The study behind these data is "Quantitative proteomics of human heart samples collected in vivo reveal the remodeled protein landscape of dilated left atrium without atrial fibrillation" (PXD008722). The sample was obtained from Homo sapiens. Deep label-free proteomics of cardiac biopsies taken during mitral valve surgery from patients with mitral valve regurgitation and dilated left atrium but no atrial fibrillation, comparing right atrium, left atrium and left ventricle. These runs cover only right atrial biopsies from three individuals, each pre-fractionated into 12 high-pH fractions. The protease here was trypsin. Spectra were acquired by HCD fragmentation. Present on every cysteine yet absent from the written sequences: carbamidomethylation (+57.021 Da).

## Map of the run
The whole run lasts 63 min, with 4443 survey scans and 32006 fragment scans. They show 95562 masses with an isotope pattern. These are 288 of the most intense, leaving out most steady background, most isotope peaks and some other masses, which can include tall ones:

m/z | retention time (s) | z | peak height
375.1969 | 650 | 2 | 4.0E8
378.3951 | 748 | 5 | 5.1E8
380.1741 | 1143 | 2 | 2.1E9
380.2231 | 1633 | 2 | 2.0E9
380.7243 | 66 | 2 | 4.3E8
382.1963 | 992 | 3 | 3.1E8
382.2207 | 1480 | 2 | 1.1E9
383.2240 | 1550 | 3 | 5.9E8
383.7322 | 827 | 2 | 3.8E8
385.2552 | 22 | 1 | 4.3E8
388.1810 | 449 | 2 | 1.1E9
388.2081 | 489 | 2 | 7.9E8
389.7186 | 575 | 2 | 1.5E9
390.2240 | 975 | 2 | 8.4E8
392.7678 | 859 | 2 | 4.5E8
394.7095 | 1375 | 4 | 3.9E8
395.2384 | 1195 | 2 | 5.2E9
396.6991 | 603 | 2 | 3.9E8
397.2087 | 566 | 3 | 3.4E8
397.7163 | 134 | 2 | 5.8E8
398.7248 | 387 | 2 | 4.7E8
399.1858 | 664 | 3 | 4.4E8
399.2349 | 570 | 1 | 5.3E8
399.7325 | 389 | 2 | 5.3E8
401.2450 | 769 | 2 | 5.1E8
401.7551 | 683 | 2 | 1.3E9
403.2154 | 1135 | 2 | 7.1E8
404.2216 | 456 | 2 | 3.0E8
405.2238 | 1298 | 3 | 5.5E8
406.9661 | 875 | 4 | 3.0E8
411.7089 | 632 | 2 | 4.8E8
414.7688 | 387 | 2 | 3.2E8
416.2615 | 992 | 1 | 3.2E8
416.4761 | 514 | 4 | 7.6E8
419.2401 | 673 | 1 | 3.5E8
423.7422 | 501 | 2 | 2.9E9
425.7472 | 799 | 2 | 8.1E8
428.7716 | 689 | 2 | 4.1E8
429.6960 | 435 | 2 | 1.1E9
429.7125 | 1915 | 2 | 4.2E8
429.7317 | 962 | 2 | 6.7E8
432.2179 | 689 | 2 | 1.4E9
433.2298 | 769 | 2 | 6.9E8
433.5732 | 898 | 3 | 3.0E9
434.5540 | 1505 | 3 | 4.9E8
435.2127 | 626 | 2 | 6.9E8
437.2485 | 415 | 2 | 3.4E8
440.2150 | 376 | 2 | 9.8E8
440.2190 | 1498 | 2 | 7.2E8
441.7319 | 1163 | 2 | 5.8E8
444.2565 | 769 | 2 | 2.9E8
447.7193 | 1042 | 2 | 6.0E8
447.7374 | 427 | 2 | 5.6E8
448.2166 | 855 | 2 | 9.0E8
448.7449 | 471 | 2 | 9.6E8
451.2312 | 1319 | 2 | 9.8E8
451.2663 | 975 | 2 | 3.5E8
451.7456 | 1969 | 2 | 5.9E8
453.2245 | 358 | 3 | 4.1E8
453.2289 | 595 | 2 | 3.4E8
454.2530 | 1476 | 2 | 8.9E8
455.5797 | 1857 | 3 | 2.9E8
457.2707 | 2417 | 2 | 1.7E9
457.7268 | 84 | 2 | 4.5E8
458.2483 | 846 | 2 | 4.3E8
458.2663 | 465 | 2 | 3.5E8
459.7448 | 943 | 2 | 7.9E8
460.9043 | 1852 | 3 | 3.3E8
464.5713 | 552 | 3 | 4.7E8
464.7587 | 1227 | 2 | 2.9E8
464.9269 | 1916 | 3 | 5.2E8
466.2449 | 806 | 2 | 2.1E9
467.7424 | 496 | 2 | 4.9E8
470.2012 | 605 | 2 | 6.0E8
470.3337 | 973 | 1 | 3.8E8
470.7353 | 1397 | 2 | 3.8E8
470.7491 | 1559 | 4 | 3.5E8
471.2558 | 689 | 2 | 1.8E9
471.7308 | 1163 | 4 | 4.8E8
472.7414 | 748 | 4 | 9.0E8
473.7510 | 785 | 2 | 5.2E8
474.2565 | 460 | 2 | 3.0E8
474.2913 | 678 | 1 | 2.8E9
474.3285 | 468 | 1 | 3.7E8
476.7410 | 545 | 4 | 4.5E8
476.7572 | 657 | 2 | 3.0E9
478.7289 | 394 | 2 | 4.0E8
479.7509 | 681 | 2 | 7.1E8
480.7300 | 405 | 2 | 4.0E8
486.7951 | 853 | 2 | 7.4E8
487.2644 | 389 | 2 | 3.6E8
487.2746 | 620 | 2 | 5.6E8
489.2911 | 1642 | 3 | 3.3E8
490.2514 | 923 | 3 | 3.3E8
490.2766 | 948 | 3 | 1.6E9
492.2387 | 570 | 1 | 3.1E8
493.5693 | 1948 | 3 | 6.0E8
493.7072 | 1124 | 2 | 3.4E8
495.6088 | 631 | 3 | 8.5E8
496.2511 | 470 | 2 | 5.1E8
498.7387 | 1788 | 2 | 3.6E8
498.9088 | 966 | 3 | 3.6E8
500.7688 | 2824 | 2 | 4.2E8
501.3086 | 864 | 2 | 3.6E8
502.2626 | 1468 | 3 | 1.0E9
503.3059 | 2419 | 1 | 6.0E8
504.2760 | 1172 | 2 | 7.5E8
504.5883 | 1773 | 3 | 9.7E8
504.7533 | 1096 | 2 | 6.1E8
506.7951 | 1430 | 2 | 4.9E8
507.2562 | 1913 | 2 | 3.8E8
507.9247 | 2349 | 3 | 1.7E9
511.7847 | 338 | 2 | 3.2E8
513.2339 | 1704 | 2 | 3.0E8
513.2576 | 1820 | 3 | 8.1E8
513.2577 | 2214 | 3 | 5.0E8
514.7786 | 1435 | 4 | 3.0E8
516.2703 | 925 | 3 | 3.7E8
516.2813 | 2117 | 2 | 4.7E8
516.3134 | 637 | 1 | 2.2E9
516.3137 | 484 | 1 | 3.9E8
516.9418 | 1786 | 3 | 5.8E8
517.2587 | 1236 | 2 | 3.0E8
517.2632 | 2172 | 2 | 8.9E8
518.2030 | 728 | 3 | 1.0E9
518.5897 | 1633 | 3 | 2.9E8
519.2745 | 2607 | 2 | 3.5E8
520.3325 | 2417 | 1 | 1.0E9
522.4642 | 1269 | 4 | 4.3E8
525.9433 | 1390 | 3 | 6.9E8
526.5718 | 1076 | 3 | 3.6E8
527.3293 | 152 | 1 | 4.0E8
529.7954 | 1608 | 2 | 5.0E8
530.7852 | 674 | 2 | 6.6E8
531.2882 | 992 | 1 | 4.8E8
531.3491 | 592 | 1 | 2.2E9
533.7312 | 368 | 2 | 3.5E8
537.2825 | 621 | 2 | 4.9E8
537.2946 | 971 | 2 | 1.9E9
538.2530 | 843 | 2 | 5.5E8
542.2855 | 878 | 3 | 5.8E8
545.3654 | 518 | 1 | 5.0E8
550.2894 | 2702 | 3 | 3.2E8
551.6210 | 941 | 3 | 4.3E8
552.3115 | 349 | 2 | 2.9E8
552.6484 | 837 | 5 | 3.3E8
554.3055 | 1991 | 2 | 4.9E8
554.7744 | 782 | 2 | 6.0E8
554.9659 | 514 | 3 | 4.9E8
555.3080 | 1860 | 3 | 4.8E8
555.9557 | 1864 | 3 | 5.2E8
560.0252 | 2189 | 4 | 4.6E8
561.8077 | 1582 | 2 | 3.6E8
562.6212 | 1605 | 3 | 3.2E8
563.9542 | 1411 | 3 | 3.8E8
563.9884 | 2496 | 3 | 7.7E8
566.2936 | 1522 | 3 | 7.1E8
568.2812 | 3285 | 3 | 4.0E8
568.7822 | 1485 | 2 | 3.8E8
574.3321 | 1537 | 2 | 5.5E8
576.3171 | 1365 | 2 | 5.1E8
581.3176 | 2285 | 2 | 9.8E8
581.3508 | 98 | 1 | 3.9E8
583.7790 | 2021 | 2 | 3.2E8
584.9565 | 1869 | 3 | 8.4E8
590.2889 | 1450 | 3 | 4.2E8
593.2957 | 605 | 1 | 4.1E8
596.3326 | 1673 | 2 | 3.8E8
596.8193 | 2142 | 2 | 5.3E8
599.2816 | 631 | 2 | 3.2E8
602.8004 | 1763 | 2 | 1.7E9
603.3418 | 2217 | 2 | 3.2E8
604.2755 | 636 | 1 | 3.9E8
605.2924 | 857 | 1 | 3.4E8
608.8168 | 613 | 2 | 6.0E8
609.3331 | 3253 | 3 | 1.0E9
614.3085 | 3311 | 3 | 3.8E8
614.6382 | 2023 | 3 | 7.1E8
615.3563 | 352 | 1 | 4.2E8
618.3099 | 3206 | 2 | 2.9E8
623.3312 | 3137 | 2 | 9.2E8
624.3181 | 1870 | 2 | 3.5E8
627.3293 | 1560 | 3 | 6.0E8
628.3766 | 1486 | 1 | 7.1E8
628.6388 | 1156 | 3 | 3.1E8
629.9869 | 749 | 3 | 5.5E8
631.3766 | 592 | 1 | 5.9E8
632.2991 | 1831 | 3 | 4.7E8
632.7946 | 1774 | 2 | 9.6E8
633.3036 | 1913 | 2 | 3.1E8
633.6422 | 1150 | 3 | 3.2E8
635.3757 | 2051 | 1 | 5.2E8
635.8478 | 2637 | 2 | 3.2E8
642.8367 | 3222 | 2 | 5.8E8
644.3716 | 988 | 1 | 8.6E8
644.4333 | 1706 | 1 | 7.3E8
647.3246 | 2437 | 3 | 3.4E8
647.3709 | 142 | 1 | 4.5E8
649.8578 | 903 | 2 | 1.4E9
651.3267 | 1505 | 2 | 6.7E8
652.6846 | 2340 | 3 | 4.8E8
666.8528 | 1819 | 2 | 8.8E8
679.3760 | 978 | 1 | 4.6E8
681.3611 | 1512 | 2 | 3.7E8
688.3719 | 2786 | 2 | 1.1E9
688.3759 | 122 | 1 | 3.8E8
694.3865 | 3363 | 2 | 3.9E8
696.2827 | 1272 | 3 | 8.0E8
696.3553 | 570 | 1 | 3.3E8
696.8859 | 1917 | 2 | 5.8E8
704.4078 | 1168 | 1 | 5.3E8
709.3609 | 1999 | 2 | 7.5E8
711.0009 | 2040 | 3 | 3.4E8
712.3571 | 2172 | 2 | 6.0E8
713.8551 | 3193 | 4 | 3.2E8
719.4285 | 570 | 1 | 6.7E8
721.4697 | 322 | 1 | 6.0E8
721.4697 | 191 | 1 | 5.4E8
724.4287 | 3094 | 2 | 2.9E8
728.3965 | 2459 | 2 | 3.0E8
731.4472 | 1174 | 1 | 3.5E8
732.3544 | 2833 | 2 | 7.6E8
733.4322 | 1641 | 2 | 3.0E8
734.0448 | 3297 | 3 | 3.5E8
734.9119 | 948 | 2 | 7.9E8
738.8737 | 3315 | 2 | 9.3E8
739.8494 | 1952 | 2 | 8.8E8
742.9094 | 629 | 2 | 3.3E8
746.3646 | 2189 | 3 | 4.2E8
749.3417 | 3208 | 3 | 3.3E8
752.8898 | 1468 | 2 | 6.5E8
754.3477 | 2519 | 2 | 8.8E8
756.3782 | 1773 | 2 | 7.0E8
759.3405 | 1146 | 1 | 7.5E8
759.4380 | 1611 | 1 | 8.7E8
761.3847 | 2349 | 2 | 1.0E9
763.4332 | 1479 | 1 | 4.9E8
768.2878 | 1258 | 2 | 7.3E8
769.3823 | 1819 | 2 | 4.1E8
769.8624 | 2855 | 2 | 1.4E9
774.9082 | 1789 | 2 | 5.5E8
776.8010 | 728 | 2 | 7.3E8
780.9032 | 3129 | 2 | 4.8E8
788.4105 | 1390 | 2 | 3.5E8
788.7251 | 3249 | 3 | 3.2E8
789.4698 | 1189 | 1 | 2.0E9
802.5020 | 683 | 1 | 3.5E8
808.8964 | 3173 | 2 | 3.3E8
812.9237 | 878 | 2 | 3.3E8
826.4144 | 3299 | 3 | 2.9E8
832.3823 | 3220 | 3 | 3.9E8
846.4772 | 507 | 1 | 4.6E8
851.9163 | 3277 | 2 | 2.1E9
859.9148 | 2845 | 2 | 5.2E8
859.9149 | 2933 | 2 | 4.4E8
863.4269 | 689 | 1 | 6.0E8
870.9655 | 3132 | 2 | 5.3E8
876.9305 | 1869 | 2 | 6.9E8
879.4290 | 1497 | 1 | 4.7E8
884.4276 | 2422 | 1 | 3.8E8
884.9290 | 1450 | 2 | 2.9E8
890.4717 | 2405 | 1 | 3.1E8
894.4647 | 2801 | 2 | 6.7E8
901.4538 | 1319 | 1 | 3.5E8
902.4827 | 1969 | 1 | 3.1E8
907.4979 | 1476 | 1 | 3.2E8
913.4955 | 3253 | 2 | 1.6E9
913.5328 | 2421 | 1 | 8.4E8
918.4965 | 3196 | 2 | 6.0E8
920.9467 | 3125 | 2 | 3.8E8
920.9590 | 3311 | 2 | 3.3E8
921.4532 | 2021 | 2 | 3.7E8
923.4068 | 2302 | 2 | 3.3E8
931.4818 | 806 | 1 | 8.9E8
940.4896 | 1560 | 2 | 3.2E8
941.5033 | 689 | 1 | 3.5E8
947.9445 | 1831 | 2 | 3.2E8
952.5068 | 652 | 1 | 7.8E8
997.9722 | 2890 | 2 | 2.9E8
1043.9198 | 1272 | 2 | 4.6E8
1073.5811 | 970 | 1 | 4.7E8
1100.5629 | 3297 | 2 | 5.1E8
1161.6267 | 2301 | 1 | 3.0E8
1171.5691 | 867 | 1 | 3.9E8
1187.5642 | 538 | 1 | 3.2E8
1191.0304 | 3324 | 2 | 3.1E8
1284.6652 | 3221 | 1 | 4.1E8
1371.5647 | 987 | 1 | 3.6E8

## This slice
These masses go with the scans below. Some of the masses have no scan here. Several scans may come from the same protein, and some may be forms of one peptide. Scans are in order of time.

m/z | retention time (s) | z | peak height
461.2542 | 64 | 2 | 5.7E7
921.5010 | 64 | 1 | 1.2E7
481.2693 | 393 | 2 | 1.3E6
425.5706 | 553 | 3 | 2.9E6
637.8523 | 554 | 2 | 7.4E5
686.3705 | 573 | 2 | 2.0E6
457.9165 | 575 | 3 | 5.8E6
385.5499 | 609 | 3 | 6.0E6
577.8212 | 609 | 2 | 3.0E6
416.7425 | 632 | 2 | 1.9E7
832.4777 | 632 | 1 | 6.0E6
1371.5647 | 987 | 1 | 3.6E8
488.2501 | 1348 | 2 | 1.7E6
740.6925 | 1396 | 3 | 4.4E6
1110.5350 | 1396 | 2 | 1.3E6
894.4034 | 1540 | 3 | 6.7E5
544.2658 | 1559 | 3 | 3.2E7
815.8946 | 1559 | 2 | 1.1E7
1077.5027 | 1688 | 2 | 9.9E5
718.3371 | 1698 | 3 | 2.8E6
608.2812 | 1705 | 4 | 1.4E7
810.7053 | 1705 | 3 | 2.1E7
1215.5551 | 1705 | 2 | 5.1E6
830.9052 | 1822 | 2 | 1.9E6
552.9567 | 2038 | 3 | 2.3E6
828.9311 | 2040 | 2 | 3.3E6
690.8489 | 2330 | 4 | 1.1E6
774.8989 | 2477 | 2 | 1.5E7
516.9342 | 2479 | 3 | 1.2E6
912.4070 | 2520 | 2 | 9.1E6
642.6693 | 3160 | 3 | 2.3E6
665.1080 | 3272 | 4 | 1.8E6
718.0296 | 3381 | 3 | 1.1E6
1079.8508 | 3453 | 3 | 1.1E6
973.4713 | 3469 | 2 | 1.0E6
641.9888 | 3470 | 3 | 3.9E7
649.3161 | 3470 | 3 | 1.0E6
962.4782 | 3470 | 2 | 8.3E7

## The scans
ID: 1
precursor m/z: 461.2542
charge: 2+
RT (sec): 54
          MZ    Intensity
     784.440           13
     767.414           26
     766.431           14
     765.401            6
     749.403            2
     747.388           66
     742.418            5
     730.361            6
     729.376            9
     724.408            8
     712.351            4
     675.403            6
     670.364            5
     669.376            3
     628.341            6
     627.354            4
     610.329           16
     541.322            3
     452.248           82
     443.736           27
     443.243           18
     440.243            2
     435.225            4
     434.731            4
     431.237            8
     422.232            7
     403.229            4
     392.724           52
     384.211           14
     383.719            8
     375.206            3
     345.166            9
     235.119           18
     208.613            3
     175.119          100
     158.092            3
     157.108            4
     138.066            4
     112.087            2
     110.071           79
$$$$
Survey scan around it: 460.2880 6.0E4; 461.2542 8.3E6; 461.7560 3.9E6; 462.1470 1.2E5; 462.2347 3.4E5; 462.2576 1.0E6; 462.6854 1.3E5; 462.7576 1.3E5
Best hit: HPQRLDR (almost certain, 99%)
Source protein: Heat shock protein beta-2 (HSPB2, Q16082)
Peak identities:
* 175.119 = y1
* 452.248 = precursor-H2O^2+
* 110.071 = Imm-H
* 747.388 = b6
* 392.724 = y6^2+
* 767.414 = y6-NH3
* 235.119 = b2
* 610.329 = int PQRLD
* 766.431 = y6-H2O
* 384.211 = y6-NH3^2+
* 784.440 = y6
* 345.166 = b3-H2O
* 729.376 = b6-H2O
* 383.719 = y6-H2O^2+
* 730.361 = b6-NH3
* 670.364 = y5-NH3
* 157.108 = y1-H2O
* 403.229 = y3
* 158.092 = y1-NH3
* 669.376 = y5-H2O
* 541.322 = y4-H2O
* 112.087 = Imm-R-NH3

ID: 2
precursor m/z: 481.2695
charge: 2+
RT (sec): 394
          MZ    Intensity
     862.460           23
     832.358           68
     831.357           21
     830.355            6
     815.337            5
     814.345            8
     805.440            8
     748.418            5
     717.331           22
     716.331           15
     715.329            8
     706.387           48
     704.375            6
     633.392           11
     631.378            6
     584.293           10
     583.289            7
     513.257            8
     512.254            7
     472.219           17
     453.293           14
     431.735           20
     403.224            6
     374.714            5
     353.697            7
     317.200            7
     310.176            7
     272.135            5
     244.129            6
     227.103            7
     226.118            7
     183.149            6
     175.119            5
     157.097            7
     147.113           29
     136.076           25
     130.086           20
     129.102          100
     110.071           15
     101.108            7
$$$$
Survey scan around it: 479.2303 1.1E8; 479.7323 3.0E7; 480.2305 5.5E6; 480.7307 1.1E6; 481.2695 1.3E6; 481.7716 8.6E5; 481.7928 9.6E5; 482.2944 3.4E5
Best hit: VGGN(deam)SKGTLK (almost certain, 99%)
Source protein: Complement C4-A (C4A, P0C0L4) (or a close relative)
Peak identities:
* 129.102 = a2
* 147.113 = y1
* 862.460 = y9
* 431.735 = y9^2+
* 130.086 = y1-NH3
* 633.392 = y6
* 805.440 = y8
* 101.108 = Imm-K
* 157.097 = b2
* 317.200 = y6^2+
* 403.224 = y8^2+
* 748.418 = y7
* 374.714 = y7^2+

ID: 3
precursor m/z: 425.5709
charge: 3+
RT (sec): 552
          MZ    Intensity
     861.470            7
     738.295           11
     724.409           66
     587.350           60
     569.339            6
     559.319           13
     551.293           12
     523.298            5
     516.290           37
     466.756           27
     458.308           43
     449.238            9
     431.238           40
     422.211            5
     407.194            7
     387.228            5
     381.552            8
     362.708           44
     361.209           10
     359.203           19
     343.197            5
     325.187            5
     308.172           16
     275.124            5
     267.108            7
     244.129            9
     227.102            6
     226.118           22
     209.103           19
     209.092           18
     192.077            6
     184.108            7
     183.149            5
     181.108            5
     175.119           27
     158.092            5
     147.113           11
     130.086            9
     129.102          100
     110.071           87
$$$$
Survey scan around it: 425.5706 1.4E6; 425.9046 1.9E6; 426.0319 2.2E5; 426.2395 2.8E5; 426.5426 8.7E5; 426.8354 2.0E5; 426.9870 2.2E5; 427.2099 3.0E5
Best hit: DKVAHHEGLIR (almost certain, 99%)
Source protein: Switch-associated protein 70 (SWAP70, Q9UH65)
Peak identities:
* 110.071 = Imm-H
* 724.409 = y6
* 587.350 = y5
* 362.708 = y6^2+
* 458.308 = y4
* 431.238 = y7^2+
* 516.290 = y9^2+
* 466.756 = y8^2+
* 175.119 = y1
* 226.118 = b2-H2O
* 209.103 = int AH
* 308.172 = int VAH
* 551.293 = b5
* 244.129 = b2
* 267.108 = int HE
* 861.470 = y7
* 227.102 = b2-NH3
* 569.339 = y5-H2O
* 343.197 = b3
* 275.124 = int HH
* 158.092 = y1-NH3
* 181.108 = int AH-CO
* 523.298 = a5
* 387.228 = y10^3+
* 325.187 = b3-H2O

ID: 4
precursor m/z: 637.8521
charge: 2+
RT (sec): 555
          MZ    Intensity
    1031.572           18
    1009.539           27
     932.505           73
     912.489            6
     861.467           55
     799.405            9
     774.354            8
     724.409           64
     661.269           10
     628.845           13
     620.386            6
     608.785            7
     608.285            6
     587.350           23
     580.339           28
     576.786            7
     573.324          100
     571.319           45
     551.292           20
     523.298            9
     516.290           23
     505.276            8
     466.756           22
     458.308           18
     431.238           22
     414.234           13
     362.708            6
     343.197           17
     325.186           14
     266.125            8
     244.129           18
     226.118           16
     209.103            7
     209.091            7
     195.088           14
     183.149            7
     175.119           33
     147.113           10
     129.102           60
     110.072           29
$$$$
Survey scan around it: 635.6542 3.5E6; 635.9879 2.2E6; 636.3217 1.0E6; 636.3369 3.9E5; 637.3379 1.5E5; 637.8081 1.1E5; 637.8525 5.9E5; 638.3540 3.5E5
The same neutral mass as scan 3, in a different charge state and at about the same time. Recurring here: that scan's y4, y5, y6, y6^2+, y7, y7^2+, y8^2+ and y9^2+.
Best hit: DKVAHHEGLIR (almost certain, 99%)
Source protein: Switch-associated protein 70 (SWAP70, Q9UH65)
Peak identities:
* 932.505 = y8
* 724.409 = y6
* 861.467 = y7
* 175.119 = y1
* 110.072 = Imm-H
* 580.339 = y10^2+
* 516.290 = y9^2+
* 587.350 = y5
* 466.756 = y8^2+
* 431.238 = y7^2+
* 551.292 = b5
* 1031.572 = y9
* 458.308 = y4
* 244.129 = b2
* 343.197 = b3
* 226.118 = b2-H2O
* 325.186 = b3-H2O
* 628.845 = precursor-H2O^2+
* 414.234 = b4
* 523.298 = a5
* 209.103 = int AH
* 362.708 = y6^2+

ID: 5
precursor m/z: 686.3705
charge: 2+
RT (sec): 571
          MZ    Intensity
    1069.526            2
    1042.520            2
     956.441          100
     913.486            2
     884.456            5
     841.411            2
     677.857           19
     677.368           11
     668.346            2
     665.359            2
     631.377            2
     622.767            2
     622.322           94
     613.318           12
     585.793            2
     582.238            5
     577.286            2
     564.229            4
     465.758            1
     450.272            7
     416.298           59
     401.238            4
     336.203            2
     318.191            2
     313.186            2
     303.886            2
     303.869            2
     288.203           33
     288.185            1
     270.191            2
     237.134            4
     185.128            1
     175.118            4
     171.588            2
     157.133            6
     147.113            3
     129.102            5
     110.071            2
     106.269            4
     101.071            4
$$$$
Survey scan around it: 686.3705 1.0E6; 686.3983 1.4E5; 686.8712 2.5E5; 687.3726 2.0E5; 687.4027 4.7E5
Best hit: ALQEENRDLRK (almost certain, 99%)
Source protein: Coiled-coil domain-containing protein 6 (CCDC6, Q16204)
Peak identities:
* 956.441 = b8
* 416.298 = y3
* 677.857 = precursor-NH3^2+
* 613.318 = b10^2+
* 677.368 = precursor-H2O^2+
* 157.133 = a2
* 129.102 = y1-H2O
* 101.071 = Imm-Q
* 401.238 = y6^2+
* 147.113 = y1
* 1069.526 = b9
* 1042.520 = y8-NH3
* 270.191 = int LR
* 913.486 = y7-NH3
* 313.186 = b3
* 841.411 = b7
* 585.793 = y9-NH3^2+
* 185.128 = b2
* 465.758 = y7^2+

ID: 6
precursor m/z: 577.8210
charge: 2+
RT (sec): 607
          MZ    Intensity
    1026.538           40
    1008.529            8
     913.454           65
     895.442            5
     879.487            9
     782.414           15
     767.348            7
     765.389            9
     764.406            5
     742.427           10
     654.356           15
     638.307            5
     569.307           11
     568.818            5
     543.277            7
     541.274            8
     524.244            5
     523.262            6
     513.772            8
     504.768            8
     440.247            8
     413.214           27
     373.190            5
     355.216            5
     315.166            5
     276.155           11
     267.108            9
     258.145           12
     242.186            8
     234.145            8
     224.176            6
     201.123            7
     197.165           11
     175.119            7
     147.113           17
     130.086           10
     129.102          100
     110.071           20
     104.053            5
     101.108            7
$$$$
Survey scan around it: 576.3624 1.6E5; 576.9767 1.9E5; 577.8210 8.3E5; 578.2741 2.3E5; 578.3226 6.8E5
Best hit: KLMQLQHEK (almost certain, 99%)
Source protein: Coiled-coil domain-containing protein 6 (CCDC6, Q16204)
Peak identities:
* 129.102 = y1-H2O
* 913.454 = y7
* 1026.538 = y8
* 413.214 = y3
* 110.071 = Imm-H
* 147.113 = y1
* 654.356 = y5
* 782.414 = y6
* 258.145 = y2-H2O
* 569.307 = precursor-NH3^2+
* 276.155 = y2
* 742.427 = b6
* 130.086 = y1-NH3
* 765.389 = y6-NH3
* 879.487 = b7
* 267.108 = int HE
* 242.186 = b2
* 1008.529 = b8
* 541.274 = y4
* 440.247 = b7^2+
* 504.768 = b8^2+
* 513.772 = y8^2+
* 101.108 = a1
* 224.176 = b2-H2O
* 523.262 = y4-H2O
* 524.244 = y4-NH3
* 104.053 = Imm-M
* 895.442 = y7-H2O
* 373.190 = int LMQ
* 355.216 = b3-H2O
* 568.818 = precursor-H2O^2+
* 764.406 = y6-H2O

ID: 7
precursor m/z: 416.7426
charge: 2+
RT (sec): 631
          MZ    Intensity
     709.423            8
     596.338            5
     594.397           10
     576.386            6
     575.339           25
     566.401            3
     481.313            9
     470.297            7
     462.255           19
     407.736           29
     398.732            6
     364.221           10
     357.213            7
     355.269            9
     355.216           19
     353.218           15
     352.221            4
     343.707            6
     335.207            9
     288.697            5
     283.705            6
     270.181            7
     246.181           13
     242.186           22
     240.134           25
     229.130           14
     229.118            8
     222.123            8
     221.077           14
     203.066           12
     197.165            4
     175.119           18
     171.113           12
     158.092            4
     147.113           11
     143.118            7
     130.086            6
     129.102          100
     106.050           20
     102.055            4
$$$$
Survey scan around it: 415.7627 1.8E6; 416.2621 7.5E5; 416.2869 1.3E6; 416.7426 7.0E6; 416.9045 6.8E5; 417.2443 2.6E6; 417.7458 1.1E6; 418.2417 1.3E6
Best hit: EKLKIDS (highly likely, 95%)
Source protein: Apolipoprotein C-I (APOC1, P02654) (or a close relative)
Peak identities:
* 407.736 = precursor-H2O^2+
* 575.339 = y5
* 240.134 = b2-H2O
* 242.186 = int KL
* 106.050 = y1
* 355.216 = b6-H2O^2+
* 462.255 = y4
* 353.218 = b3-H2O
* 221.077 = y2
* 203.066 = y2-H2O
* 594.397 = b5-H2O
* 364.221 = b6^2+
* 481.313 = b4-H2O
* 355.269 = int LKI
* 709.423 = b6-H2O
* 229.118 = int ID
* 470.297 = int LKID
* 357.213 = int KID
* 343.707 = y6-NH3^2+
* 102.055 = a1
* 352.221 = y6^2+

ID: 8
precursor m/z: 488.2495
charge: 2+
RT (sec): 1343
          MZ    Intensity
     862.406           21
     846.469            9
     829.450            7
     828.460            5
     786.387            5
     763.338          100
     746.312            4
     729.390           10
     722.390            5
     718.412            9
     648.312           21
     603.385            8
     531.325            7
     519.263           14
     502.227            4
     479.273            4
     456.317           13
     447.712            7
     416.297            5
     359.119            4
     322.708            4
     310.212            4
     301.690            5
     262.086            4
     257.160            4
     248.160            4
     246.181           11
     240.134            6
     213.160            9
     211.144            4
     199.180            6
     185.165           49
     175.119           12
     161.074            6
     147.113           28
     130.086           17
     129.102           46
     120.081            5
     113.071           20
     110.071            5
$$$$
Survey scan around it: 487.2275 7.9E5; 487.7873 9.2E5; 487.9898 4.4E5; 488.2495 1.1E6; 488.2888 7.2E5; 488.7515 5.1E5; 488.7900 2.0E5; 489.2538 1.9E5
Best hit: LVDENMVR (almost certain, 99%)
Source protein: Microtubule-actin cross-linking factor 1, isoforms 1/2/3/4/5 (MACF1, Q9UPN3)
Peak identities:
* 763.338 = y6
* 185.165 = a2
* 648.312 = y5
* 862.406 = y7
* 175.119 = y1
* 213.160 = b2
* 359.119 = int DEN
* 257.160 = y2-NH3
* 746.312 = y6-NH3
Probable co-eluting peptide: KQDFPLVK, charge 2, m/z 487.79; its peaks: y1 147.113, y2 246.181, y4 456.317, y5 603.385, y6 718.412, b6 729.390, b7 828.460, y7 846.469

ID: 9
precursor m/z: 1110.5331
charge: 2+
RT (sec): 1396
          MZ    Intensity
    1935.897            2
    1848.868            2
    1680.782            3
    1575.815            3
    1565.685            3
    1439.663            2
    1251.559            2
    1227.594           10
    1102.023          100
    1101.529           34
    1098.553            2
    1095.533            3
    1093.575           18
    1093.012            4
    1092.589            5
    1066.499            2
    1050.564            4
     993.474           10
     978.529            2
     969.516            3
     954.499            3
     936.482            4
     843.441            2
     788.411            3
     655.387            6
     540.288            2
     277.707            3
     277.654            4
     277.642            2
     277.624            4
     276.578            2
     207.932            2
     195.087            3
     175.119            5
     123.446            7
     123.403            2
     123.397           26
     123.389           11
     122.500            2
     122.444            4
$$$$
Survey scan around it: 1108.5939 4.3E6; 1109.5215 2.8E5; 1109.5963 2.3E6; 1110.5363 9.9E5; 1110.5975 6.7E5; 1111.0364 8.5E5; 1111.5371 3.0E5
Best hit: QRSPAPGSPDEEGGAEAPAAGIR (highly likely, 90%)
Source protein: Synemin (SYNM, O15061)
Peak identities:
* 1102.023 = precursor-NH3^2+
* 1101.529 = precursor-H2O^2+
* 993.474 = b10
* 1227.594 = y13
* 655.387 = y7
* 175.119 = y1
* 969.516 = y11
* 1565.685 = b16
* 1680.782 = y18
* 1251.559 = b12
* 1098.553 = y12
* 540.288 = b5
* 1439.663 = y15
* 1935.897 = y21
* 1848.868 = y20

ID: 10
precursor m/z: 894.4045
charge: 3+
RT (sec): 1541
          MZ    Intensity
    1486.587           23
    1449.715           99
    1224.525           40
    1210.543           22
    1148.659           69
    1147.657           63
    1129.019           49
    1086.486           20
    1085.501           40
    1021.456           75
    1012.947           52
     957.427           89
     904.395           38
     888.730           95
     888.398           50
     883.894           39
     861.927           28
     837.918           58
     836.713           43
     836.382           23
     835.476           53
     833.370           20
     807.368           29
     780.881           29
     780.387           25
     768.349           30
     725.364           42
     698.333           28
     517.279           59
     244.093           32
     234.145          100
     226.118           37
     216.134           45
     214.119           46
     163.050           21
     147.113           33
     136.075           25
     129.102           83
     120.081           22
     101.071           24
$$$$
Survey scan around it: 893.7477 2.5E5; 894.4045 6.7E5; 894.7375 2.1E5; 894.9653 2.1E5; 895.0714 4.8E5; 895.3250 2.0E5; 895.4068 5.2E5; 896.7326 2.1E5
Best hit: SSSYSKQFTSSTSYNRGDSTFESK (highly likely, 90%)
Source protein: Fibrinogen alpha chain (FGA, P02671)
Peak identities:
* 234.145 = y2
* 888.730 = precursor-NH3^3+
* 957.427 = y17^2+
* 129.102 = y1-H2O
* 1021.456 = y18^2+
* 1012.947 = y18-NH3^2+
* 888.398 = precursor-H2O^3+
* 1129.019 = y20^2+
* 216.134 = y2-H2O
* 836.713 = y22^3+ iso1
* 1224.525 = b22^2+
* 1085.501 = y19^2+
* 883.894 = y16^2+
* 147.113 = y1
* 244.093 = b3-H2O
* 768.349 = b7
* 807.368 = y21^3+
* 698.333 = y6
* 136.075 = Imm-Y
* 101.071 = Imm-Q
* 836.382 = y22^3+
* 1210.543 = y21^2+
* 120.081 = Imm-F
* 833.370 = y15^2+

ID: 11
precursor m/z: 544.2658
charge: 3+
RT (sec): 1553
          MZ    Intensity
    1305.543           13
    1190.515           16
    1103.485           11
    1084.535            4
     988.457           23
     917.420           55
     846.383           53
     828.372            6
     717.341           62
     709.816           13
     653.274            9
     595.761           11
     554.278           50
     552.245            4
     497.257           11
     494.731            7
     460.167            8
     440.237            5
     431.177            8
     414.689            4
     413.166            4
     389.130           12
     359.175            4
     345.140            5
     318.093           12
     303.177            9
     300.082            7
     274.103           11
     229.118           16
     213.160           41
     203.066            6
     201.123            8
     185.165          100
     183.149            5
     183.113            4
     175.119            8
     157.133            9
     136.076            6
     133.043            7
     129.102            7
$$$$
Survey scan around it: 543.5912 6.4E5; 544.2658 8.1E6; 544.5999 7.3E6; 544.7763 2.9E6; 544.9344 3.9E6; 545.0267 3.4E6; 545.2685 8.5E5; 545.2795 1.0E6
Best hit: IVLDSDAAEYGGHQR (almost certain, 99%)
Source protein: 1,4-alpha-glucan-branching enzyme (GBE1, Q04446)
Peak identities:
* 185.165 = a2
* 717.341 = y6
* 917.420 = y8
* 846.383 = y7
* 554.278 = y5
* 213.160 = b2
* 988.457 = y9
* 229.118 = int LD
* 1190.515 = y11
* 709.816 = y13^2+
* 1305.543 = y12
* 318.093 = int DSD
* 389.130 = int DSDA
* 497.257 = y4
* 595.761 = y11^2+
* 1103.485 = y10
* 274.103 = int SDA
* 653.274 = y12^2+
* 303.177 = y2
* 201.123 = int LD-CO
* 431.177 = int LDSD
* 175.119 = y1
* 494.731 = y9^2+
* 300.082 = int DSD-H2O
* 203.066 = int DS
* 136.076 = Imm-Y
* 828.372 = y7-H2O
* 440.237 = y3
* 345.140 = int SDAA
* 414.689 = y7-H2O^2+
* 359.175 = y6^2+
* 552.245 = y10^2+

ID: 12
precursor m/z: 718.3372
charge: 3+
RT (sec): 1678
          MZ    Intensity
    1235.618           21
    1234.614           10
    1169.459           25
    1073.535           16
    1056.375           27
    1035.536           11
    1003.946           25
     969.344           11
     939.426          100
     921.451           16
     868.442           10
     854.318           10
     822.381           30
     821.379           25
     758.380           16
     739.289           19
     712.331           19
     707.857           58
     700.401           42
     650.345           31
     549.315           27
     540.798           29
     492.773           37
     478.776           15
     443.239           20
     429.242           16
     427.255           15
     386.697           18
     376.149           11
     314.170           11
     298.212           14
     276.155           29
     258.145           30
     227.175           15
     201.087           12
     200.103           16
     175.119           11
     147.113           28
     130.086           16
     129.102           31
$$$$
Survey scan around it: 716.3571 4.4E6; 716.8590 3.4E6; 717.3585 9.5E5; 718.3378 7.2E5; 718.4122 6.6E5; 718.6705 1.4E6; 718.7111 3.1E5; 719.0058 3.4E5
Best hit: RREAVCIVLSDDTCSDEK (almost certain, 99%)
Source protein: Transitional endoplasmic reticulum ATPase (VCP, P55072)
Peak identities:
* 939.426 = b16^2+
* 707.857 = b12^2+
* 492.773 = b8^2+
* 129.102 = y1-H2O
* 650.345 = b11^2+
* 258.145 = y2-H2O
* 276.155 = y2
* 540.798 = b9-NH3^2+
* 147.113 = y1
* 1056.375 = y9
* 549.315 = b9^2+
* 1169.459 = y10
* 1003.946 = b17^2+
* 443.239 = b7^2+
* 739.289 = y6
* 712.331 = precursor-H2O^3+
* 386.697 = b6^2+
* 130.086 = y1-NH3
* 758.380 = b13^2+
* 201.087 = int EA
* 969.344 = y8
* 868.442 = b7-NH3
* 854.318 = y7

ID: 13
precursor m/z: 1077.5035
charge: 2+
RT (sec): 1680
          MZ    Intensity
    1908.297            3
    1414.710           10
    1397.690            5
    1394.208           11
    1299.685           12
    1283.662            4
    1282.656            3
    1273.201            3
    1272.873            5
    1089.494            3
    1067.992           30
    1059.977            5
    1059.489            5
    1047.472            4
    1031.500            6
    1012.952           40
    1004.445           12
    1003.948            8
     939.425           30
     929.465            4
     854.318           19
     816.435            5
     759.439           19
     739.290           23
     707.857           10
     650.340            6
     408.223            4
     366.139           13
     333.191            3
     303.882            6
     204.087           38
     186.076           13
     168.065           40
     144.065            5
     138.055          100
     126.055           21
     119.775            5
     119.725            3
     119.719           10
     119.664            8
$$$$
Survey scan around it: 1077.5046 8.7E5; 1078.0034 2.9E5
Best hit: RREAVCIVLSDDTCSDEK selected as M+1 (about even, 60%)
Source protein: Transitional endoplasmic reticulum ATPase (VCP, P55072), if the peptide is right
Peak identities:
* 1067.992 = precursor-H2O^2+
* 939.425 = b16^2+
* 739.290 = y6
* 854.318 = y7
* 1004.445 = b17^2+ iso1
* 1299.685 = b11
* 707.857 = b12^2+
* 1414.710 = b12
* 1003.948 = b17^2+
* 650.340 = b11^2+
* 1397.690 = b12-NH3
* 1283.662 = b11-NH3 iso1
* 1282.656 = b11-NH3

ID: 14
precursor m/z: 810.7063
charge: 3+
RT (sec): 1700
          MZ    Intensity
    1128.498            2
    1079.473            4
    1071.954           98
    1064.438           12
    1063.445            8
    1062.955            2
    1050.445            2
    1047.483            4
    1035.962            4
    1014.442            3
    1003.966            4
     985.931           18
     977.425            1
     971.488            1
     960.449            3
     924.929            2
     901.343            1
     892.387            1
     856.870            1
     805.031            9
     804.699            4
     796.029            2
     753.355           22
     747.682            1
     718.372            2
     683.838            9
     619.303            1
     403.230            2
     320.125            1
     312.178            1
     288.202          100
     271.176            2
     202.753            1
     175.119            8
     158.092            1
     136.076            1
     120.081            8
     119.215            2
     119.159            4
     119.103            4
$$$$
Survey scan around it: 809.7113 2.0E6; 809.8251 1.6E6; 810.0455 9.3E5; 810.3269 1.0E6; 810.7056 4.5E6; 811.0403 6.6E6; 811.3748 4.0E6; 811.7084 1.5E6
Best hit: GDFSSANNRDNTYNRVSEDLR (highly likely, 90%)
Source protein: Fibrinogen alpha chain (FGA, P02671)
Peak identities:
* 288.202 = y2
* 1071.954 = b19^2+
* 753.355 = y19^3+
* 1064.438 = b10
* 805.031 = precursor-NH3^3+
* 683.838 = y11^2+
* 120.081 = Imm-F
* 1063.445 = b19-NH3^2+
* 175.119 = y1
* 1047.483 = y18-NH3^2+
* 804.699 = precursor-H2O^3+
* 1003.966 = y17-NH3^2+
* 960.449 = y16-NH3^2+
* 1014.442 = b18^2+
* 924.929 = y15-NH3^2+
* 271.176 = y2-NH3
* 403.230 = y3
* 1128.498 = b20^2+
* 1062.955 = b19-H2O^2+
* 718.372 = y6
* 856.870 = b15^2+
* 619.303 = y5
* 158.092 = y1-NH3
* 320.125 = b3
* 971.488 = y8-NH3
* 136.076 = Imm-Y

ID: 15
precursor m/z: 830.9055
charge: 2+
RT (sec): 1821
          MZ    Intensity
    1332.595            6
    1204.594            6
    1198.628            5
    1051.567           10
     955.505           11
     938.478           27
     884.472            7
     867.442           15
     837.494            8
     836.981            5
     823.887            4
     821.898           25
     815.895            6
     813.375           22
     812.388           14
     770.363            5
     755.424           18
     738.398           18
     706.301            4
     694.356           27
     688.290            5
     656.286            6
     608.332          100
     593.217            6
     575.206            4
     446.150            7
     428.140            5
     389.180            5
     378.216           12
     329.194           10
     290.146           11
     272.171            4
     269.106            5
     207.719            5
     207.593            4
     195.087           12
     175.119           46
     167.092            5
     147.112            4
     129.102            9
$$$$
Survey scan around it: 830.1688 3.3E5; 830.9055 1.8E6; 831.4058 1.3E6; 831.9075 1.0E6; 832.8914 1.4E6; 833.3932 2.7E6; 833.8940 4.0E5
Best hit: SGEGDFLAEGGGVRGPR (almost certain, 99%)
Source protein: Fibrinogen alpha chain (FGA, P02671)
Peak identities:
* 608.332 = y12^2+
* 175.119 = y1
* 938.478 = y10-NH3
* 694.356 = y14^2+
* 821.898 = precursor-H2O^2+
* 738.398 = y8-NH3
* 755.424 = y8
* 867.442 = y9-NH3
* 378.216 = y8^2+
* 955.505 = y10
* 1051.567 = y11-NH3
* 329.194 = y3
* 446.150 = b5
* 884.472 = y9
* 593.217 = b6
* 1198.628 = y12-NH3
* 428.140 = b5-H2O
* 688.290 = b7-H2O
* 272.171 = y2
* 575.206 = b6-H2O
* 706.301 = b7

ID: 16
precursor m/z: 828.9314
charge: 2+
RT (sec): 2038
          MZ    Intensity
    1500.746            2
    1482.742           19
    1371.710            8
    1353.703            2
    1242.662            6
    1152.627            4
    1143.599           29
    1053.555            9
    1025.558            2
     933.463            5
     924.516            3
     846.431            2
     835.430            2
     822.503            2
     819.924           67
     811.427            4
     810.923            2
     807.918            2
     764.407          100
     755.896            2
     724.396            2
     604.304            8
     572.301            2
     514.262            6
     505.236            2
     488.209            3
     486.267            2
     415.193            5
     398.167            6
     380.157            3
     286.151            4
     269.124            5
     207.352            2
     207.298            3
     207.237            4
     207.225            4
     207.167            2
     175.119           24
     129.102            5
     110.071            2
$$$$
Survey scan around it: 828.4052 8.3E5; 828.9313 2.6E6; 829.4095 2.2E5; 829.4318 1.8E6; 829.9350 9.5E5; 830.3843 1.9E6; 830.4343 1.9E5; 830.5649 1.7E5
Best hit: EREVPISLEVSQDR (almost certain, 99%)
Source protein: Synemin (SYNM, O15061)
Peak identities:
* 764.407 = y13^2+
* 819.924 = precursor-H2O^2+
* 1143.599 = y10
* 175.119 = y1
* 1482.742 = b13
* 1053.555 = b9
* 1371.710 = y12
* 604.304 = y5
* 398.167 = b3-NH3
* 514.262 = b4
* 1242.662 = y11
* 269.124 = b2-NH3
* 933.463 = y8
* 415.193 = b3
* 811.427 = b7
* 1152.627 = b10
* 286.151 = b2
* 488.209 = y4-NH3
* 924.516 = b8
* 572.301 = y10^2+
* 846.431 = y7
* 486.267 = a4
* 505.236 = y4
* 1353.703 = y12-H2O
* 1025.558 = a9
* 724.396 = b6
* 755.896 = y13-NH3^2+

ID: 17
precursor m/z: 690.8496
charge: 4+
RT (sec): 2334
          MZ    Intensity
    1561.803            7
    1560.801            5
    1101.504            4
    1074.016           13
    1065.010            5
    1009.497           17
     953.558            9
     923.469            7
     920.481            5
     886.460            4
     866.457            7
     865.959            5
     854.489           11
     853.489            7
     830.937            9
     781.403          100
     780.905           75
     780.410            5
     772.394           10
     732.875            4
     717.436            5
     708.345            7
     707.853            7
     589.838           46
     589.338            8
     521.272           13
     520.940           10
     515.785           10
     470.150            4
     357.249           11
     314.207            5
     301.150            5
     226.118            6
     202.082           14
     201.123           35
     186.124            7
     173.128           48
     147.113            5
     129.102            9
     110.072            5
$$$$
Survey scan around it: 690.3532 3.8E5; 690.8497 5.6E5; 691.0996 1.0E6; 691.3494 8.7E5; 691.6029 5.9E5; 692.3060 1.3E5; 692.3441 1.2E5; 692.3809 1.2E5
Best hit: SLLSNVEGDN(deam)AVPMQHNNRPTQPLK (less likely, 35%) / SLLSNVEGDNAVPMQHN(deam)NRPTQPLK (less likely, 30%) / SLLSNVEGDNAVPMQ(deam)HNNRPTQPLK (less likely, 15%) / SLLSNVEGDNAVPMQHNN(deam)RPTQPLK (less likely, 5%)
Same sequence; the site is what is uncertain.
Source protein: Carbonic anhydrase 1 (CA1, P00915)
Peak identities (first sequence):
* 781.403 = y13^2+ iso1
* 780.905 = y13^2+
* 173.128 = a2
* 201.123 = b2
* 1009.497 = y18^2+
* 202.082 = int SN
* 1074.016 = y19^2+
* 521.272 = y13^3+ iso1
* 357.249 = y3
* 520.940 = y13^3+
* 772.394 = y13-NH3^2+
* 953.558 = y8
* 129.102 = y1-H2O
* 866.457 = y15^2+ iso1
* 1561.803 = y13 iso1
* 923.469 = y16^2+
* 226.118 = int QP
* 301.150 = int SNV
* 314.207 = b3
* 865.959 = y15^2+
* 147.113 = y1
* 1560.801 = y13
* 110.072 = Imm-H
* 1065.010 = y19-H2O^2+
* 1101.504 = b11

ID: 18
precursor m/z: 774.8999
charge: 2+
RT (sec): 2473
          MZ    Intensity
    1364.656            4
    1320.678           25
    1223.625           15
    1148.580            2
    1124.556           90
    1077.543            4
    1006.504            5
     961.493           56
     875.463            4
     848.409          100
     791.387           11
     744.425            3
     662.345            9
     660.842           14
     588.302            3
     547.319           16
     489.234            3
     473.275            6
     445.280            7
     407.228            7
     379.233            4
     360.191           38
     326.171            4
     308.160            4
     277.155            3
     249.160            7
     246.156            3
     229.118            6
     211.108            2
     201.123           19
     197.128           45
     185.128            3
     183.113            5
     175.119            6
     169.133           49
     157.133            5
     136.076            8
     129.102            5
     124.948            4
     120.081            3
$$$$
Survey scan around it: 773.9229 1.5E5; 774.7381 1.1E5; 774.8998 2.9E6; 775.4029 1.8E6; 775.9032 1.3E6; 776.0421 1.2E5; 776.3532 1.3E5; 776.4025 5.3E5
Best hit: EVPVYIGEDSTIAR (almost certain, 99%)
Source protein: Synemin (SYNM, O15061)
Peak identities:
* 848.409 = y8
* 1124.556 = y10
* 961.493 = y9
* 169.133 = int VP-CO
* 197.128 = int VP
* 360.191 = int PVY
* 1320.678 = y12
* 201.123 = a2
* 547.319 = y5
* 1223.625 = y11
* 660.842 = y12^2+
* 791.387 = y7
* 662.345 = y6
* 136.076 = Imm-Y
* 249.160 = int YI-CO
* 407.228 = b4-H2O
* 229.118 = b2
* 175.119 = y1
* 473.275 = int PVYI
* 157.133 = int IA-CO
* 308.160 = b3-H2O
* 326.171 = b3
* 277.155 = int YI
* 185.128 = int IA
* 246.156 = y2
* 588.302 = b5
* 211.108 = b2-H2O

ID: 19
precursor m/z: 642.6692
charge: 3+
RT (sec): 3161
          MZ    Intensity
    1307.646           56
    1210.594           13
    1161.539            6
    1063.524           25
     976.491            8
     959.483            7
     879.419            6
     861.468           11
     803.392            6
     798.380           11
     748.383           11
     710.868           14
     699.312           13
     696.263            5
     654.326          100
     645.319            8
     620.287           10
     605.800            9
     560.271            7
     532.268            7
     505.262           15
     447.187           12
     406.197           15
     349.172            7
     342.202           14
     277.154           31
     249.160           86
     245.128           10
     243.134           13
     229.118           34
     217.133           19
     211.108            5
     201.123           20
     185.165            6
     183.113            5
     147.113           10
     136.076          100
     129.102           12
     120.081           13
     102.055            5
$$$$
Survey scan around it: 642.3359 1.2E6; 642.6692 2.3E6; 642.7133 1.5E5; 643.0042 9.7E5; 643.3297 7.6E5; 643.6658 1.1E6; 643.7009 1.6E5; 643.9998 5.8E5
Best hit: YLEVIPFSDIKDGVSDK selected as M+1 (almost certain, 99%)
Source protein: Microtubule-actin cross-linking factor 1, isoforms 1/2/3/4/5 (MACF1, Q9UPN3)
Peak identities:
* 136.076 = Imm-Y
* 654.326 = y12^2+
* 249.160 = a2
* 1307.646 = y12
* 229.118 = int EV
* 277.154 = b2
* 1063.524 = y10
* 201.123 = int EV-CO
* 217.133 = int PF-CO
* 505.262 = b4
* 406.197 = b3
* 710.868 = b12^2+
* 342.202 = int LEV
* 1210.594 = y11
* 120.081 = Imm-F
* 243.134 = int LE
* 447.187 = int PFSD
* 129.102 = y1-H2O
* 861.468 = y8
* 748.383 = y7
* 620.287 = y6
* 245.128 = int PF
* 147.113 = y1
* 605.800 = y11^2+
* 645.319 = y12-H2O^2+
* 976.491 = y9
* 532.268 = y10^2+
* 349.172 = y3
* 560.271 = int PFSDI
* 211.108 = int EV-H2O
* 102.055 = Imm-E

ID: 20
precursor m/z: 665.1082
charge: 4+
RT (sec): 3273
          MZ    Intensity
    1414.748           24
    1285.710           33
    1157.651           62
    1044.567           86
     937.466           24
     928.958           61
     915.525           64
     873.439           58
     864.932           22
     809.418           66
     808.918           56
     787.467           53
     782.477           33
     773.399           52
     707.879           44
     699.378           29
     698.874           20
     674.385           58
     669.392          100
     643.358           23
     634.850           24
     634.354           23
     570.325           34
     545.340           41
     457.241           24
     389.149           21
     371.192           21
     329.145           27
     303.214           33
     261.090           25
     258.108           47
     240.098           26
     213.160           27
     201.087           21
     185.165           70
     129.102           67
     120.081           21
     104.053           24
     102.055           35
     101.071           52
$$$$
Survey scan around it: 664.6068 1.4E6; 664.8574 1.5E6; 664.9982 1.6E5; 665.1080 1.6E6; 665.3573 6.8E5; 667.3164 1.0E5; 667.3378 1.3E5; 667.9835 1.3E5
Best hit: VLKEQALQEAMEQLEQLELERK selected as M+2 (almost certain, 99%)
Source protein: Switch-associated protein 70 (SWAP70, Q9UH65)
Peak identities:
* 669.392 = b6
* 1044.567 = y8
* 185.165 = a2
* 129.102 = y1-H2O
* 809.418 = y13^2+ iso1
* 915.525 = y7
* 1157.651 = y9
* 928.958 = y15-NH3^2+
* 674.385 = y5
* 873.439 = y14^2+
* 808.918 = y13^2+
* 787.467 = y6
* 773.399 = y12^2+
* 101.071 = Imm-Q
* 258.108 = int EQ
* 707.879 = y11^2+
* 545.340 = y4
* 102.055 = Imm-E
* 570.325 = y9-H2O^2+
* 782.477 = b7
* 1285.710 = y10
* 303.214 = y2
* 699.378 = y11-H2O^2+ iso1
* 329.145 = int EQA
* 213.160 = b2
* 240.098 = int EQ-H2O
* 261.090 = int ME
* 634.850 = y10-NH3^2+
* 937.466 = y15^2+
* 457.241 = int KEQA
* 104.053 = Imm-M
* 1414.748 = y11
* 634.354 = y10-H2O^2+
* 643.358 = y10^2+
* 864.932 = y14-NH3^2+
* 371.192 = int LQE
* 389.149 = int MEQ
* 201.087 = int EA
* 698.874 = y11-H2O^2+

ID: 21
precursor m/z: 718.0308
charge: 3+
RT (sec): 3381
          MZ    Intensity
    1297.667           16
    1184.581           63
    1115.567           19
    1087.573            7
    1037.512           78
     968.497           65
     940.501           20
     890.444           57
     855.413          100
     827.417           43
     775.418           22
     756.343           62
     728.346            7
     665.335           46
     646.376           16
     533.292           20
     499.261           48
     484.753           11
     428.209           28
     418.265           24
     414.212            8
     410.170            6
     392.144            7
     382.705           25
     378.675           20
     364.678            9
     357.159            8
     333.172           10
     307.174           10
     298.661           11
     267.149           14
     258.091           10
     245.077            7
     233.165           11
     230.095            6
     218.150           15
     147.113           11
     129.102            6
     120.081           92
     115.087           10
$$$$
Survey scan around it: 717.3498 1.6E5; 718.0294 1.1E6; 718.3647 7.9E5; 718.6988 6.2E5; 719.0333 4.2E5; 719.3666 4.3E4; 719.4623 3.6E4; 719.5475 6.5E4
Best hit: ARQ(deam)AAPCVLFFDELDSIAK (highly likely, 95%)
Source protein: Transitional endoplasmic reticulum ATPase (VCP, P55072)
Peak identities:
* 855.413 = b8
* 120.081 = Imm-F
* 1037.512 = y9
* 968.497 = b9
* 1184.581 = y10
* 756.343 = b7
* 890.444 = y8
* 499.261 = b5
* 827.417 = y14^2+
* 428.209 = b8^2+
* 418.265 = y4
* 775.418 = y7
* 378.675 = b7^2+
* 533.292 = y5
* 940.501 = a9
* 1115.567 = b10
* 1297.667 = y11
* 646.376 = y6
* 218.150 = y2
* 267.149 = y5^2+
* 484.753 = b9^2+
* 298.661 = b6^2+
* 147.113 = y1
* 258.091 = int PC
* 357.159 = int PCV
* 245.077 = int DE
* 728.346 = a7
* 1087.573 = a10
* 392.144 = int FDE
* 230.095 = int PC-CO
* 410.170 = int FFD
* 129.102 = y1-H2O

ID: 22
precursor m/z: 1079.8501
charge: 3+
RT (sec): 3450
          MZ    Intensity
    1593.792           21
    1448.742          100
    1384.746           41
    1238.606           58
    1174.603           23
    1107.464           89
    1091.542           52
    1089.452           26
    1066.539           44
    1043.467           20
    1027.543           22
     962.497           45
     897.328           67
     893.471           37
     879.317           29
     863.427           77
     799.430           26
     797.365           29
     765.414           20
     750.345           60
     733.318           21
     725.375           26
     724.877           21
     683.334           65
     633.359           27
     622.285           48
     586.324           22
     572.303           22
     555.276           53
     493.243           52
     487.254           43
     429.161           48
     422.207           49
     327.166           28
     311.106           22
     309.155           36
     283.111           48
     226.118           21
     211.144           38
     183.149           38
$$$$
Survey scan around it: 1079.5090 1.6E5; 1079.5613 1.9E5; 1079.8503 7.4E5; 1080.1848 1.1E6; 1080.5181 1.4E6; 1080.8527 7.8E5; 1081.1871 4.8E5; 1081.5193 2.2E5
Best hit: M(ox)YPTDDSAPLPAGTLDQPLFEVIQEAM(ox)QK (highly likely, 90%)
Source protein: Glycogen debranching enzyme (AGL, P35573)
Peak identities:
* 1448.742 = y12
* 1107.464 = b10
* 863.427 = y7
* 897.328 = b8
* 750.345 = y6
* 1238.606 = y10
* 555.276 = int PAGTLD
* 493.243 = y4
* 1091.542 = y9
* 422.207 = y3
* 429.161 = int PTDD
* 622.285 = y5
* 283.111 = a2
* 962.497 = y8
* 487.254 = int PLFE
* 1384.746 = y12-CH4SO
* 183.149 = int PL-CO
* 211.144 = int PL
* 879.317 = b8-H2O
* 327.166 = int PAGT
* 799.430 = y7-CH4SO
* 725.375 = y12^2+ iso1
* 1089.452 = b10-H2O
* 1174.603 = y10-CH4SO
* 311.106 = b2
* 586.324 = int PLFEV
* 1027.543 = y9-CH4SO
* 733.318 = y6-NH3
* 724.877 = y12^2+
* 226.118 = int QP
* 1043.467 = b10-CH4SO

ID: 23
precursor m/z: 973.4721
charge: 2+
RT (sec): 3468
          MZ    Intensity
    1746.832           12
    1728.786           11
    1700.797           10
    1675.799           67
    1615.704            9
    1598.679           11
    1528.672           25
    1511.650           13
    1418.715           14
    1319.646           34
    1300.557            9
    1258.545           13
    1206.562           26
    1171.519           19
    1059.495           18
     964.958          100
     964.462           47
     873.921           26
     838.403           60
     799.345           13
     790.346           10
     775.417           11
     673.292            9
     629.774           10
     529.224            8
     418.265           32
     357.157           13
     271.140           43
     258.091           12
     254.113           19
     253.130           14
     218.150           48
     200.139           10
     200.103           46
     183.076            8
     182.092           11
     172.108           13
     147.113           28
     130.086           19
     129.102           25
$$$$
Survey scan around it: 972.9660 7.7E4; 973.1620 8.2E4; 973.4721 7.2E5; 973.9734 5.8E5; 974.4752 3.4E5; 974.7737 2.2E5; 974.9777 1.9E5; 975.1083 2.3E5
Relative to scan 21, the neutral mass is about 206.14 Da lighter. Recurring here: scan 21's y1, y2, y4 and y7.
Best hit: QAAPCVLFFDELDSIAK + a sodium ion in place of a proton (+21.982 Da) (site open) (highly likely, 90%)
Source protein: Transitional endoplasmic reticulum ATPase (VCP, P55072)
Peak identities:
* 964.958 = precursor-NH3^2+
* 1675.799 = y14
* 838.403 = y14^2+
* 218.150 = y2
* 964.462 = precursor-H2O^2+
* 200.103 = b2
* 271.140 = b3
* 1319.646 = y11
* 418.265 = y4
* 147.113 = y1
* 873.921 = y15^2+
* 1206.562 = y10
* 1528.672 = b13
* 129.102 = y1-H2O
* 1171.519 = b10
* 130.086 = y1-NH3
* 254.113 = b3-NH3
* 1059.495 = y9
* 1418.715 = y12
* 253.130 = b3-H2O
* 1511.650 = b13-NH3
* 172.108 = a2
* 357.157 = int PCV
* 258.091 = int PC
* 1746.832 = y15
* 1598.679 = b14-NH3
* 182.092 = b2-H2O
* 775.417 = y7
* 1728.786 = b15
* 1700.797 = a15
* 200.139 = y2-H2O
* 1300.557 = b11
* 1615.704 = b14
* 183.076 = b2-NH3

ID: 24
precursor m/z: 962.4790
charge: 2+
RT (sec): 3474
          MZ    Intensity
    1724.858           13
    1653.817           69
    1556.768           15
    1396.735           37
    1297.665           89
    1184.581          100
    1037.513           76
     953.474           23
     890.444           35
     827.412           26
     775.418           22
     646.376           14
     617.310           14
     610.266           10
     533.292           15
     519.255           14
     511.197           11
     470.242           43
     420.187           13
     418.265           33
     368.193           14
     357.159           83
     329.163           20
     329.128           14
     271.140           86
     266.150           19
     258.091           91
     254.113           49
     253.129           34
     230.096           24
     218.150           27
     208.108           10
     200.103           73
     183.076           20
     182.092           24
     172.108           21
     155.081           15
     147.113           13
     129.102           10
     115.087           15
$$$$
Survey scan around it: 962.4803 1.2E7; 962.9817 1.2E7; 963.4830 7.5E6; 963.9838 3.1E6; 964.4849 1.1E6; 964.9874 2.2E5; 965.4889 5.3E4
Against scan 23, the neutral mass is about 21.99 Da lighter. Recurring here: that scan's b2, b3, y1, y2, y4 and y7. Shifted by that mass: scan 23's y9 to 1037.513, y10 to 1184.581, y11 to 1297.665, y12 to 1396.735, y14 to 1653.817.
Best hit: QAAPCVLFFDELDSIAK (almost certain, 99%)
Source protein: Transitional endoplasmic reticulum ATPase (VCP, P55072)
Peak identities:
* 1184.581 = y10
* 258.091 = int PC
* 1297.665 = y11
* 271.140 = b3
* 357.159 = int PCV
* 1037.513 = y9
* 200.103 = b2
* 1653.817 = y14
* 254.113 = b3-NH3
* 470.242 = int PCVL
* 1396.735 = y12
* 890.444 = y8
* 253.129 = b3-H2O
* 418.265 = y4
* 218.150 = y2
* 827.412 = y14^2+
* 182.092 = b2-H2O
* 230.096 = int PC-CO
* 953.474 = precursor-H2O^2+
* 775.418 = y7
* 172.108 = a2
* 183.076 = b2-NH3
* 533.292 = y5
* 1556.768 = y13
* 617.310 = int PCVLF
* 329.128 = int APC
* 646.376 = y6
* 368.193 = b4
* 1724.858 = y15
* 147.113 = y1
* 511.197 = b5-NH3
* 129.102 = y1-H2O
* 610.266 = b6-NH3

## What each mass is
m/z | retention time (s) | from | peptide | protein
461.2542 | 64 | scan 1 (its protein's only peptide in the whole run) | HPQRLDR | HSPB2 (rests on one peptide)
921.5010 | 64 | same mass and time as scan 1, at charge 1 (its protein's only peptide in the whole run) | HPQRLDR | HSPB2 (rests on one peptide)
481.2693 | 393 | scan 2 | VGGN(deam)SKGTLK | C4A (or a close relative)
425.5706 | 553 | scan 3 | DKVAHHEGLIR | SWAP70
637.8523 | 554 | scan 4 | DKVAHHEGLIR | SWAP70
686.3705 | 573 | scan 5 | ALQEENRDLRK | CCDC6
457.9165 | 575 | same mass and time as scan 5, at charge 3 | ALQEENRDLRK | CCDC6
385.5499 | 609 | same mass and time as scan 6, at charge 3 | KLMQLQHEK | CCDC6
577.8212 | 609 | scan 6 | KLMQLQHEK | CCDC6
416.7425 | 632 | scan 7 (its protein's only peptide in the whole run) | EKLKIDS | APOC1 (or a close relative) (rests on one peptide)
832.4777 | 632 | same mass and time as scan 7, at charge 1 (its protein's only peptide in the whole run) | EKLKIDS | APOC1 (or a close relative) (rests on one peptide)
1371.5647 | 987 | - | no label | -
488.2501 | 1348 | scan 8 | LVDENMVR | MACF1
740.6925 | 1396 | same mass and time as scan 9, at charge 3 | QRSPAPGSPDEEGGAEAPAAGIR | SYNM
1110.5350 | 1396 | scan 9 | QRSPAPGSPDEEGGAEAPAAGIR | SYNM
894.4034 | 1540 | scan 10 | SSSYSKQFTSSTSYNRGDSTFESK | FGA
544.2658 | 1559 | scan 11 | IVLDSDAAEYGGHQR | GBE1
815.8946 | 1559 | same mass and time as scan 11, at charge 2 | IVLDSDAAEYGGHQR | GBE1
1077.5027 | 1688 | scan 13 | RREAVCIVLSDDTCSDEK selected as M+1 (uncertain) | VCP, if the peptide is right
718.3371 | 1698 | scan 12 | RREAVCIVLSDDTCSDEK | VCP
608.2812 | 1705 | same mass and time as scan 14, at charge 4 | GDFSSANNRDNTYNRVSEDLR | FGA
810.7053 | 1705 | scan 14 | GDFSSANNRDNTYNRVSEDLR | FGA
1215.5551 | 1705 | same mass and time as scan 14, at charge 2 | GDFSSANNRDNTYNRVSEDLR | FGA
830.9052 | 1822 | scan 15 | SGEGDFLAEGGGVRGPR | FGA
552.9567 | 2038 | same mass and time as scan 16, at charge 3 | EREVPISLEVSQDR | SYNM
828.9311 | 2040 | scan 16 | EREVPISLEVSQDR | SYNM
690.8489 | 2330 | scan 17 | SLLSNVEGDN(deam)AVPMQHNNRPTQPLK (site uncertain) | CA1
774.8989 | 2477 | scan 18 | EVPVYIGEDSTIAR | SYNM
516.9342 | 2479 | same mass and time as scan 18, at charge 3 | EVPVYIGEDSTIAR | SYNM
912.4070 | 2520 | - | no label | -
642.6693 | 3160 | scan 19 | YLEVIPFSDIKDGVSDK selected as M+1 | MACF1
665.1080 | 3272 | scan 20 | VLKEQALQEAMEQLEQLELERK selected as M+2 | SWAP70
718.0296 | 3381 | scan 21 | ARQ(deam)AAPCVLFFDELDSIAK | VCP
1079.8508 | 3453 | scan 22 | M(ox)YPTDDSAPLPAGTLDQPLFEVIQEAM(ox)QK | AGL
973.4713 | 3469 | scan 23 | QAAPCVLFFDELDSIAK with a sodium ion in place of a proton (+21.982 Da); the site is not settled | VCP
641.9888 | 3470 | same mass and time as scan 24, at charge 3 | QAAPCVLFFDELDSIAK | VCP
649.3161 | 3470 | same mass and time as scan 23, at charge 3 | QAAPCVLFFDELDSIAK with a sodium ion in place of a proton (+21.982 Da); the site is not settled | VCP
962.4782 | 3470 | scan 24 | QAAPCVLFFDELDSIAK | VCP

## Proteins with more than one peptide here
- Scans 3, 4 and 20: 2 peptides of Switch-associated protein 70 (SWAP70, Q9UH65). These scans cover residues 490-511 and 536-546 of its 585 residues.
- Scans 5 and 6: 2 peptides of Coiled-coil domain-containing protein 6 (CCDC6, Q16204). These scans cover residues 86-96 and 148-156 of its 474 residues.
- Scans 8 and 19: 2 peptides of Microtubule-actin cross-linking factor 1, isoforms 1/2/3/4/5 (MACF1, Q9UPN3). These scans cover residues 2651-2667 and 2717-2724 of its 7388 residues.
- Scans 9, 16 and 18: 3 peptides of Synemin (SYNM, O15061). These scans cover residues 456-469, 574-587 and 1042-1064 of its 1565 residues.
- Scans 10, 14 and 15: 3 peptides of Fibrinogen alpha chain (FGA, P02671). These scans cover residues 22-38, 115-135 and 576-599 of its 866 residues.
- Scans 12, 21, 23 and 24: 3 peptides of Transitional endoplasmic reticulum ATPase (VCP, P55072). These scans cover residues 64-81 and 566-584 of its 806 residues. Scan 13 may belong here too.